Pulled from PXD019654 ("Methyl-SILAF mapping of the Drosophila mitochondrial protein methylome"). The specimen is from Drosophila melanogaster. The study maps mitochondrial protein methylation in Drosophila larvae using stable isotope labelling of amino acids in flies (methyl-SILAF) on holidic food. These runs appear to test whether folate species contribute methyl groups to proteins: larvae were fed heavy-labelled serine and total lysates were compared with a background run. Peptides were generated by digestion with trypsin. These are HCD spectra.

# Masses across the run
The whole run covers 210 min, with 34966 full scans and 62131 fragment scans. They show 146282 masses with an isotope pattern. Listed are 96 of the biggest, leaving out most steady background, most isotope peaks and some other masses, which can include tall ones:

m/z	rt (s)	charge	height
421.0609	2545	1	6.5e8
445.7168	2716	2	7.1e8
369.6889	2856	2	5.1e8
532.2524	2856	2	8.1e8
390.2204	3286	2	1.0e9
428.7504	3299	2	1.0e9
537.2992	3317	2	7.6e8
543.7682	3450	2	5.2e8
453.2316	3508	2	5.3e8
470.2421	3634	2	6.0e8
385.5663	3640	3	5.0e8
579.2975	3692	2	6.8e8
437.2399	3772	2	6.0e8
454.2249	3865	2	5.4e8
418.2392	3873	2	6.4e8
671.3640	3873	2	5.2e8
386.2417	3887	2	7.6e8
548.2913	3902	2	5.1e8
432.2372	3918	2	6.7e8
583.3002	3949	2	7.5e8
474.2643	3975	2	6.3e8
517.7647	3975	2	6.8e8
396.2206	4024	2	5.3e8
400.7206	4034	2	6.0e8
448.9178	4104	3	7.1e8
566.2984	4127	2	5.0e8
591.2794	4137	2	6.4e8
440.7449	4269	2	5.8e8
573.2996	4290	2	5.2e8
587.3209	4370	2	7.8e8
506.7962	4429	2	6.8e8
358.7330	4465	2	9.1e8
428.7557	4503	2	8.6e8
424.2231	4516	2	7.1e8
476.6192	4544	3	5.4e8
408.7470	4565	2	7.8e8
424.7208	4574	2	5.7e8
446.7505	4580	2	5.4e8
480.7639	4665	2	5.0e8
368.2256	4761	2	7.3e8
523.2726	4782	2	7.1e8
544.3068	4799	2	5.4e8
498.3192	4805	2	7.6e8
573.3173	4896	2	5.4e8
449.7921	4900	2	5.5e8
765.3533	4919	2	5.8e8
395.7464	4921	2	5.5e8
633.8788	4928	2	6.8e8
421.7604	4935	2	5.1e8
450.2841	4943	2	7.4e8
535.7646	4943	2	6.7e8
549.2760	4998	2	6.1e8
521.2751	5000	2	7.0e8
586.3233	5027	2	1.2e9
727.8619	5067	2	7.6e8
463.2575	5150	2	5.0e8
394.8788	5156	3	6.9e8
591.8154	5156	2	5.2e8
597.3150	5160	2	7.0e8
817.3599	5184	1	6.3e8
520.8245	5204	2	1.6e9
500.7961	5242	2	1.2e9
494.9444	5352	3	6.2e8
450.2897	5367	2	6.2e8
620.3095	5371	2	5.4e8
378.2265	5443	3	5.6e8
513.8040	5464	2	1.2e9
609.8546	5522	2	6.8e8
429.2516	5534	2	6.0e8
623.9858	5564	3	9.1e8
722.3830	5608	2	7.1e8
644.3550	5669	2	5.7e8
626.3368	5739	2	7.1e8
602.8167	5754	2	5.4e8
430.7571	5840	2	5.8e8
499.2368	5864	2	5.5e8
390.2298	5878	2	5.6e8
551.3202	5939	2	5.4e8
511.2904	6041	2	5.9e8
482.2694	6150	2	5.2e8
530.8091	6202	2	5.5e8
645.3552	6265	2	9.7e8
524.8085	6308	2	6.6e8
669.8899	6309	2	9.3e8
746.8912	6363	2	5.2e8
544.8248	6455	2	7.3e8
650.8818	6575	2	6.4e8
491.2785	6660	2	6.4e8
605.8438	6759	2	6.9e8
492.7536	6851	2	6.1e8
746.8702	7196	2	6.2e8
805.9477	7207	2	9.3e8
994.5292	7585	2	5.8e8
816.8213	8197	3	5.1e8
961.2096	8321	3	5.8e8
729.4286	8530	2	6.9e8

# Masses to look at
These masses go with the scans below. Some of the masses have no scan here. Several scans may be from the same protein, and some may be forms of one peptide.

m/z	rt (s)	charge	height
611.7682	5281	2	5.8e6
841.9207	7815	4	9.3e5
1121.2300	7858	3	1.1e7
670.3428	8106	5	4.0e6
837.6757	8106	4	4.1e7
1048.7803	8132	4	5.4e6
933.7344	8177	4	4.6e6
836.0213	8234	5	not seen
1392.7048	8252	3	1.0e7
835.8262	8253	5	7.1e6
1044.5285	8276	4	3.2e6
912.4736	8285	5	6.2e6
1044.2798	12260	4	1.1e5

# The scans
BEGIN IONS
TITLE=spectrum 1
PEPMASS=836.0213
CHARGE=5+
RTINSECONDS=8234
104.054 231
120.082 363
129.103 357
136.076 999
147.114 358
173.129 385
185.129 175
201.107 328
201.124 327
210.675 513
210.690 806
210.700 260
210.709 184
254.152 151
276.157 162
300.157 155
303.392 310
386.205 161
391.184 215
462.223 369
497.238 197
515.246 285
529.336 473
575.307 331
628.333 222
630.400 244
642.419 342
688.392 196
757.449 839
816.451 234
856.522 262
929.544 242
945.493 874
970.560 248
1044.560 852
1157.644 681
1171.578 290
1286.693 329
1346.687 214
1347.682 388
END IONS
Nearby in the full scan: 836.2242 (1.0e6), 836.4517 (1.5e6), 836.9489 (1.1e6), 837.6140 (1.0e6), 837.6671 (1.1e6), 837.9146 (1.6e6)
Interpretation: LADLMERDQVYLASLETLDN[Deamidated]GKPYSMSYNVDLPTAIK at M+1, probability 85%; alternatively none of these, probability 15%
Protein: aldehyde dehydrogenase (NAD(+)) (Q4QPQ0)
Annotation: 104.054 immonium M, 129.103 y1-H2O, 136.076 immonium Y, 147.114 y1, 185.129 b2, 300.157 b3, 529.336 y5, 642.419 y6, 757.449 y7, 856.522 y8, 970.560 y9, 1171.578 b10

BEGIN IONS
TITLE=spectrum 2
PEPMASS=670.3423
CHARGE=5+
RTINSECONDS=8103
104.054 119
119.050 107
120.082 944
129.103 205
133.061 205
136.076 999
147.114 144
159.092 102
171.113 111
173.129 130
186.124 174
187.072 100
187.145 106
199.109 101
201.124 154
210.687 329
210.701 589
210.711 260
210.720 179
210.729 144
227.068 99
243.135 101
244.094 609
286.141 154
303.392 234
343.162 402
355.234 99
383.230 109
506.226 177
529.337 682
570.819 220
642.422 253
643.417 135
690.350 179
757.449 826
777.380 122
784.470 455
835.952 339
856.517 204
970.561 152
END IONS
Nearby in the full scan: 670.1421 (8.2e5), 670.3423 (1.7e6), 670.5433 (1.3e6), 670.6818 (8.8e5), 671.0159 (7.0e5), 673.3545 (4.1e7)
Interpretation: DQVYLASLETLDNGKPYSMSYNVDLPTAIK at M+2, probability 80%; alternatively DQVYLASLETLDN[Deamidated]GKPYSMSYNVDLPTAIK at M+1, probability 5%
Either deamidation, or the instrument picked a heavier isotope.
Protein: aldehyde dehydrogenase (NAD(+)) (Q4QPQ0)
Annotation for the first candidate: 104.054 immonium M, 129.103 y1-H2O, 136.076 immonium Y, 147.114 y1, 171.113 internal-PT-CO, 173.129 internal-SL-CO, 186.124 internal-GK, 199.109 internal-PT, 201.124 internal-SL, 227.068 b2-NH3, 243.135 internal-LE, 244.094 b2, 343.162 b3, 383.230 internal-LPTA, 506.226 b4, 529.337 y5, 642.422 y6, 690.350 b6, 757.449 y7, 777.380 b7, 856.517 y8, 970.561 y9

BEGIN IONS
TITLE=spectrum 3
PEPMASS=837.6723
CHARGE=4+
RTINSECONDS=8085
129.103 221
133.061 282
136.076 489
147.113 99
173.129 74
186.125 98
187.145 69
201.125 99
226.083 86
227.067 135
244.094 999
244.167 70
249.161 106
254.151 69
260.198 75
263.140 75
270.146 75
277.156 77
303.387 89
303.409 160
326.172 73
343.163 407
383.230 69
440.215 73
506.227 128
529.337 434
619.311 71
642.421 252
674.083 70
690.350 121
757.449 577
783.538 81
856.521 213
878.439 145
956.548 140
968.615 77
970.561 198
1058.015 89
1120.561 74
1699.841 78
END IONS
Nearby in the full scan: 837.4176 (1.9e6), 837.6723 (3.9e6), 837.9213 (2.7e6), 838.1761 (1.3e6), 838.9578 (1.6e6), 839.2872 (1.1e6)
Interpretation: DQVYLASLETLDN[Deamidated]GKPYSMSYNVDLPTAIK at M+1, probability 75%; alternatively DQVYLASLETLDNGKPYSMSYNVDLPTAIK at M+2, probability 15%
Either deamidation, or the instrument picked a heavier isotope.
Protein: aldehyde dehydrogenase (NAD(+)) (Q4QPQ0)
Annotation for the first candidate: 129.103 y1-H2O, 136.076 immonium Y, 147.113 y1, 173.129 internal-SL-CO, 186.125 internal-GK, 201.125 internal-SL, 226.083 b2-H2O, 227.067 b2-NH3, 244.094 b2, 249.161 internal-YL-CO, 260.198 y2, 263.140 internal-VY, 270.146 internal-PTA, 277.156 internal-YL, 326.172 internal-DLP, 343.163 b3, 383.230 internal-LPTA, 506.227 b4, 529.337 y5, 619.311 b5, 642.421 y6, 690.350 b6, 757.449 y7, 856.521 y8, 970.561 y9, 1120.561 b10

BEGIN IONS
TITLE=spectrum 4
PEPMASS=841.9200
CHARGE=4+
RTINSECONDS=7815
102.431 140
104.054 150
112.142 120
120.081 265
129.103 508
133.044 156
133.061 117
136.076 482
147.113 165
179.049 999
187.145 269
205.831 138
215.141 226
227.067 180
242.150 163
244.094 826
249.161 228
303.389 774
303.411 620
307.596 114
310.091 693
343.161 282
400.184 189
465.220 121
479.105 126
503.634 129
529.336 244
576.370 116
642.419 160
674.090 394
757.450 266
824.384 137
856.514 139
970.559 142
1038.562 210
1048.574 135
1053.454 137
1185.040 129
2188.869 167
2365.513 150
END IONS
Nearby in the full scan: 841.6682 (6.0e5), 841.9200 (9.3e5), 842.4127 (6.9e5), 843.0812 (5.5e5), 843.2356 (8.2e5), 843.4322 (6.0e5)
Interpretation: DQVYLASLETLDN[Deamidated]GKPYSM[Oxidation]SYNVDLPTAIK at M+2, probability 85%; alternatively none of these, probability 15%
Protein: aldehyde dehydrogenase (NAD(+)) (Q4QPQ0)
Annotation: 104.054 immonium M, 129.103 y1-H2O, 136.076 immonium Y, 147.113 y1, 227.067 b2-NH3, 244.094 b2, 343.161 b3, 529.336 y5, 642.419 y6, 757.450 y7, 856.514 y8, 970.559 y9

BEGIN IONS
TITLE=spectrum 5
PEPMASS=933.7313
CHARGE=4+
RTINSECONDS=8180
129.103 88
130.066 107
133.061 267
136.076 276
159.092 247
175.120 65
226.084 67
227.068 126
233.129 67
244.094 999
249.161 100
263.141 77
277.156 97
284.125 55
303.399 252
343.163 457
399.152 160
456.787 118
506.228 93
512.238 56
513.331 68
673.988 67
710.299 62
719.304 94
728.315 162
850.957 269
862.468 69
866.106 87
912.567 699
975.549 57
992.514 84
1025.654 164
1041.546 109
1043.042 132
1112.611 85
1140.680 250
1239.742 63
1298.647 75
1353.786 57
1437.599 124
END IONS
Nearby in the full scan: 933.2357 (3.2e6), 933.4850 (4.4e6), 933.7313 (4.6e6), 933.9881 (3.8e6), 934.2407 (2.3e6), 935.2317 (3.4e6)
Interpretation: DQVYLASLETLDN[Deamidated]GKPYSMSYNVDLPTAIKNLR at M+2, probability 60%; alternatively DQVYLASLETLDNGKPYSMSYNVDLPTAIKNLR at M+3, probability 25%
Either deamidation, or the instrument picked a heavier isotope.
Protein: aldehyde dehydrogenase (NAD(+)) (Q4QPQ0)
Annotation for the first candidate: 136.076 immonium Y, 175.120 y1, 226.084 b2-H2O, 227.068 b2-NH3, 244.094 b2, 249.161 internal-YL-CO, 263.141 internal-VY, 277.156 internal-YL, 343.163 b3, 456.787 y8++, 506.228 b4, 513.331 y9++, 912.567 y8, 1025.654 y9, 1041.546 y18++, 1140.680 y10, 1239.742 y11, 1353.786 y12

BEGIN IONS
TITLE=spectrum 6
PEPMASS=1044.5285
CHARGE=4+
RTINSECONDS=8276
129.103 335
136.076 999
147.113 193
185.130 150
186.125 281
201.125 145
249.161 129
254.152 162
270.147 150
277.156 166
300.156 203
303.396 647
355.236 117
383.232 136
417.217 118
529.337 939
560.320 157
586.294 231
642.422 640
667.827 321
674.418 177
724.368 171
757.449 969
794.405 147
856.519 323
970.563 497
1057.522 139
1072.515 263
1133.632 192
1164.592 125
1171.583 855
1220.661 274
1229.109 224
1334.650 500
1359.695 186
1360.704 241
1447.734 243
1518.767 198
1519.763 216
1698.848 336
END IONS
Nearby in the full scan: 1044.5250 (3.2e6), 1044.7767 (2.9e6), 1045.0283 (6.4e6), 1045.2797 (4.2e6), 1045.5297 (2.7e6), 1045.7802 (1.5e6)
Interpretation: LADLMERDQVYLASLETLDN[Deamidated]GKPYSMSYNVDLPTAIK, probability 85%; alternatively LADLMERDQVYLASLETLDNGKPYSMSYNVDLPTAIK at M+1, probability 5%
Either deamidation, or the instrument picked a heavier isotope.
Protein: aldehyde dehydrogenase (NAD(+)) (Q4QPQ0)
Annotation for the first candidate: 129.103 y1-H2O, 136.076 immonium Y, 147.113 y1, 185.130 b2, 186.125 internal-GK, 201.125 internal-SL, 249.161 internal-YL-CO, 270.147 internal-PTA, 277.156 internal-YL, 300.156 b3, 383.232 internal-LPTA, 529.337 y5, 586.294 b10++, 642.422 y6, 667.827 b11++, 724.368 b12++, 757.449 y7, 794.405 b14-H2O++, 856.519 y8, 970.563 y9, 1057.522 y19++, 1072.515 b9, 1133.632 y10, 1164.592 y21++, 1171.583 b10, 1220.661 y11, 1229.109 y22++, 1334.650 b11, 1447.734 b12, 1518.767 b13, 1519.763 b13 M+1, 1698.848 y15

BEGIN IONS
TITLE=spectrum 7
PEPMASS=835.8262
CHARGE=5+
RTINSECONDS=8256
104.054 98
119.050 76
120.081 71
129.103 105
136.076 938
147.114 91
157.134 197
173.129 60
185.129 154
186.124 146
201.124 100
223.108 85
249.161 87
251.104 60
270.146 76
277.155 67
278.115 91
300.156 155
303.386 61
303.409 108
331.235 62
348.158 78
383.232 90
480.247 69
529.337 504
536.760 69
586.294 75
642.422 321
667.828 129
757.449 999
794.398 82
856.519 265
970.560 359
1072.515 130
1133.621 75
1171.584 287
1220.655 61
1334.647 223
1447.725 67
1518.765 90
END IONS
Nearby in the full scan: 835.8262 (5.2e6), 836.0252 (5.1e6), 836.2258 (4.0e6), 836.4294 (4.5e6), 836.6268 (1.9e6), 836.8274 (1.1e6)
Interpretation: LADLMERDQVYLASLETLDNGKPYSMSYNVDLPTAIK at M+1, probability 75%; alternatively LADLMERDQVYLASLETLDN[Deamidated]GKPYSMSYNVDLPTAIK, probability 10%
Either deamidation, or the instrument picked a heavier isotope.
Protein: aldehyde dehydrogenase (NAD(+)) (Q4QPQ0)
Annotation for the first candidate: 104.054 immonium M, 129.103 y1-H2O, 136.076 immonium Y, 147.114 y1, 157.134 a2, 173.129 internal-SL-CO, 185.129 b2, 186.124 internal-GK, 201.124 internal-SL, 223.108 internal-YS-CO, 249.161 internal-YL-CO, 251.104 internal-YS, 270.146 internal-PTA, 277.155 internal-YL, 278.115 internal-YN, 300.156 b3, 331.235 y3, 348.158 internal-PYS, 383.232 internal-LPTA, 529.337 y5, 536.760 b9++, 586.294 b10++, 642.422 y6, 667.828 b11++, 757.449 y7, 794.398 b14-H2O++, 856.519 y8, 970.560 y9, 1072.515 b9, 1133.621 y10, 1171.584 b10, 1220.655 y11, 1334.647 b11, 1447.725 b12, 1518.765 b13

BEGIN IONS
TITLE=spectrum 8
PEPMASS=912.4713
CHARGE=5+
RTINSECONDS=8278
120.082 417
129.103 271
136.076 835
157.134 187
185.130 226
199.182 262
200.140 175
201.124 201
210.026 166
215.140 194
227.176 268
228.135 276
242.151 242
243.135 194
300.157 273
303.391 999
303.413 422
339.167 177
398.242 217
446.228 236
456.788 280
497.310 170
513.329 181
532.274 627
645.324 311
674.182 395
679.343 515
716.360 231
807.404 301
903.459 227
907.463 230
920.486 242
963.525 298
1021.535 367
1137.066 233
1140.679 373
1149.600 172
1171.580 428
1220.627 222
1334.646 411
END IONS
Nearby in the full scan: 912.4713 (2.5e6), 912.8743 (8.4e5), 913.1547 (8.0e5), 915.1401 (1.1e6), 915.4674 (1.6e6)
Interpretation: LADLMERDQVYLASLETLDNGKPYSMSYNVDLPTAIKNLR at M+1, probability 45%; alternatively LADLMERDQVYLASLETLDN[Deamidated]GKPYSMSYNVDLPTAIKNLR, probability 15%; alternatively none of these, probability 40%
Either deamidation, or the instrument picked a heavier isotope.
Protein: aldehyde dehydrogenase (NAD(+)) (Q4QPQ0), if the peptide is right
Annotation for the first candidate: 136.076 immonium Y, 157.134 a2, 185.130 b2, 300.157 b3, 456.788 y8++, 513.329 y9++, 1137.066 b20-H2O++, 1140.679 y10, 1171.580 b10, 1334.646 b11

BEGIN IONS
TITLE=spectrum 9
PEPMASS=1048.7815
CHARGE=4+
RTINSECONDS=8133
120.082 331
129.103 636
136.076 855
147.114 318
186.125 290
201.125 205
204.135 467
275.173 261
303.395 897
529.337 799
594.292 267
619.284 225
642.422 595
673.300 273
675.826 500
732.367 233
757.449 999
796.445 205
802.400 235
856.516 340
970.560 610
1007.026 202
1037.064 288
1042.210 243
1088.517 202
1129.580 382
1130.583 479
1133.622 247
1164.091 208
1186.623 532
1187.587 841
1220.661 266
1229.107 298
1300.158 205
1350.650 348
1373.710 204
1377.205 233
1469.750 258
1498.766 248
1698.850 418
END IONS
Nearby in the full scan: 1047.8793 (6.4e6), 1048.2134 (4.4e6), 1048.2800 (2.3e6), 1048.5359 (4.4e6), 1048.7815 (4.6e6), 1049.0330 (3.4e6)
Interpretation: LADLM[Oxidation]ERDQVYLASLETLDNGKPYSMSYNVDLPTAIK at M+2, probability 80%; alternatively LADLM[Oxidation]ERDQVYLASLETLDN[Deamidated]GKPYSMSYNVDLPTAIK at M+1, probability 10%
Either deamidation, or the instrument picked a heavier isotope.
Protein: aldehyde dehydrogenase (NAD(+)) (Q4QPQ0)
Annotation for the first candidate: 129.103 y1-H2O, 136.076 immonium Y, 147.114 y1, 186.125 internal-GK, 201.125 internal-SL, 529.337 y5, 594.292 b10++, 642.422 y6, 675.826 b11++, 732.367 b12++, 757.449 y7, 802.400 b14-H2O++, 856.516 y8, 970.560 y9, 1088.517 b9, 1133.622 y10, 1164.091 y21++, 1187.587 b10, 1220.661 y11, 1350.650 b11, 1698.850 y15

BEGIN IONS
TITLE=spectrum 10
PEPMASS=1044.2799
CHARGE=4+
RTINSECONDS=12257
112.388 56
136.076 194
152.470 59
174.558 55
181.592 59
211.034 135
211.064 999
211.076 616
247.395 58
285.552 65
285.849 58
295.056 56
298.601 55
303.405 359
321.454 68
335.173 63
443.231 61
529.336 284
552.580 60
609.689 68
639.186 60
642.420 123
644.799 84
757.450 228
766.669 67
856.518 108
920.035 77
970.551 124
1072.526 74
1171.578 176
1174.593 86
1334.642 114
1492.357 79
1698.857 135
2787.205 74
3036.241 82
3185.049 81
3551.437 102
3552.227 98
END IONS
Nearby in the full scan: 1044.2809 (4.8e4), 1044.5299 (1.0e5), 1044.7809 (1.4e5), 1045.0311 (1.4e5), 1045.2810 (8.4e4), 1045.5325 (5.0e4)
Against scan 6, the neutral mass is about 0.99 Da lighter. Recurring here: that scan's b10, b11, y5, y6, y7, y8, y9 and y15.
Interpretation: LADLMERDQVYLASLETLDNGKPYSMSYNVDLPTAIK, probability 90%
Protein: aldehyde dehydrogenase (NAD(+)) (Q4QPQ0)
Annotation: 136.076 immonium Y, 529.336 y5, 642.420 y6, 757.450 y7, 856.518 y8, 970.551 y9, 1072.526 b9, 1171.578 b10, 1174.593 b21++, 1334.642 b11, 1698.857 y15

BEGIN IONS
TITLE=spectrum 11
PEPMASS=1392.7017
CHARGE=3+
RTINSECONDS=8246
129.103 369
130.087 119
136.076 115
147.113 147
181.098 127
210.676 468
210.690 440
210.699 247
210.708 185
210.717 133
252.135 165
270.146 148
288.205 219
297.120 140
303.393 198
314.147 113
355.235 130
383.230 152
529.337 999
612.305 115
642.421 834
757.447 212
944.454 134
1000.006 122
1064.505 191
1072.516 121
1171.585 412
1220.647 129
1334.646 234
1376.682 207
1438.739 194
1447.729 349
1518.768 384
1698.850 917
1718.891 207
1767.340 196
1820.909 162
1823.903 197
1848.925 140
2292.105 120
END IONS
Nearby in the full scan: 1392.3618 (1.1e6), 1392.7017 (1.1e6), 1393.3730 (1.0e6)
Interpretation: LADLMERDQVYLASLETLDN[Deamidated]GKPYSMSYNVDLPTAIK at M+1, probability 90%
Protein: aldehyde dehydrogenase (NAD(+)) (Q4QPQ0)
Annotation: 129.103 y1-H2O, 130.087 y1-NH3, 136.076 immonium Y, 147.113 y1, 252.135 internal-PTA-H2O, 270.146 internal-PTA, 383.230 internal-LPTA, 529.337 y5, 642.421 y6, 757.447 y7, 944.454 b8, 1000.006 y18++, 1072.516 b9, 1171.585 b10, 1220.647 y11, 1334.646 b11, 1438.739 y13, 1447.729 b12, 1518.768 b13, 1698.850 y15, 1718.891 b15, 1767.340 b31++, 2292.105 b20

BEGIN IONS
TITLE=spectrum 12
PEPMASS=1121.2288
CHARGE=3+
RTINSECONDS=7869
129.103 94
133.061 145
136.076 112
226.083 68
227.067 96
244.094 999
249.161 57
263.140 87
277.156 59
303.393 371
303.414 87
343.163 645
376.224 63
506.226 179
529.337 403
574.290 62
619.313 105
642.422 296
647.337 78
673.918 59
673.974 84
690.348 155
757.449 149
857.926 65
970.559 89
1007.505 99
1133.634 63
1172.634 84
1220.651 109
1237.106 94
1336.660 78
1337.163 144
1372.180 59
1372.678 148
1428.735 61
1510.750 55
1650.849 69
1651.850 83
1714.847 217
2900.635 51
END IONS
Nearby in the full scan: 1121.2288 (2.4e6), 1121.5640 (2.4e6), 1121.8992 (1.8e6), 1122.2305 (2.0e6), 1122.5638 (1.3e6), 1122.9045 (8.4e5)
Relative to scan 10, this peptide measures about 812.43 Da lighter. Shared peaks include scan 10's y5, y6, y7 and y9.
Interpretation: DQVYLASLETLDNGKPYSM[Oxidation]SYNVDLPTAIK, probability 90%
Protein: aldehyde dehydrogenase (NAD(+)) (Q4QPQ0)
Annotation: 129.103 y1-H2O, 136.076 immonium Y, 226.083 b2-H2O, 227.067 b2-NH3, 244.094 b2, 249.161 internal-YL-CO, 263.140 internal-VY, 277.156 internal-YL, 343.163 b3, 376.224 internal-VYL, 506.226 b4, 529.337 y5, 619.313 b5, 642.422 y6, 690.348 b6, 757.449 y7, 857.926 y15++, 970.559 y9, 1007.505 y18++, 1133.634 y10, 1220.651 y11, 1336.660 y24++, 1337.163 y24++ M+1, 1372.180 y25++, 1372.678 y25++ M+1, 1428.735 y26++, 1650.849 y15-CH4SO, 1651.850 y15-CH4SO M+1, 1714.847 y15

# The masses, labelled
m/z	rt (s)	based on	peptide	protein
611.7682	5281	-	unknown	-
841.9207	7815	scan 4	DQVYLASLETLDN[Deamidated]GKPYSM[Oxidation]SYNVDLPTAIK at M+2	aldehyde dehydrogenase (NAD(+)) (Q4QPQ0)
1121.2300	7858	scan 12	DQVYLASLETLDNGKPYSM[Oxidation]SYNVDLPTAIK	aldehyde dehydrogenase (NAD(+)) (Q4QPQ0)
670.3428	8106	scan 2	DQVYLASLETLDNGKPYSMSYNVDLPTAIK at M+2 (uncertain)	aldehyde dehydrogenase (NAD(+)) (Q4QPQ0)
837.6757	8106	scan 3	DQVYLASLETLDN[Deamidated]GKPYSMSYNVDLPTAIK at M+1 (uncertain)	aldehyde dehydrogenase (NAD(+)) (Q4QPQ0)
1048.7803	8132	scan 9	LADLM[Oxidation]ERDQVYLASLETLDNGKPYSMSYNVDLPTAIK at M+2 (uncertain)	aldehyde dehydrogenase (NAD(+)) (Q4QPQ0)
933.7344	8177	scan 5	DQVYLASLETLDN[Deamidated]GKPYSMSYNVDLPTAIKNLR at M+2 (uncertain)	aldehyde dehydrogenase (NAD(+)) (Q4QPQ0)
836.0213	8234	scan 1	LADLMERDQVYLASLETLDN[Deamidated]GKPYSMSYNVDLPTAIK at M+1	aldehyde dehydrogenase (NAD(+)) (Q4QPQ0)
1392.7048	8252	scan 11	LADLMERDQVYLASLETLDN[Deamidated]GKPYSMSYNVDLPTAIK at M+1	aldehyde dehydrogenase (NAD(+)) (Q4QPQ0)
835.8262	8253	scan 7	LADLMERDQVYLASLETLDNGKPYSMSYNVDLPTAIK at M+1 (uncertain)	aldehyde dehydrogenase (NAD(+)) (Q4QPQ0)
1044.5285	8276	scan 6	LADLMERDQVYLASLETLDN[Deamidated]GKPYSMSYNVDLPTAIK	aldehyde dehydrogenase (NAD(+)) (Q4QPQ0)
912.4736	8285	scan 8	LADLMERDQVYLASLETLDNGKPYSMSYNVDLPTAIKNLR at M+1 (only a guess)	aldehyde dehydrogenase (NAD(+)) (Q4QPQ0), if the peptide is right
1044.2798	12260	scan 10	LADLMERDQVYLASLETLDNGKPYSMSYNVDLPTAIK	aldehyde dehydrogenase (NAD(+)) (Q4QPQ0)

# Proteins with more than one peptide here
- Scans 1, 2, 3, 4, 5, 6, 7, 9, 10, 11 and 12: 3 peptides of aldehyde dehydrogenase (NAD(+)) (Q4QPQ0). These scans cover residues 154-193 of its 563 residues. Scan 8 may belong here too.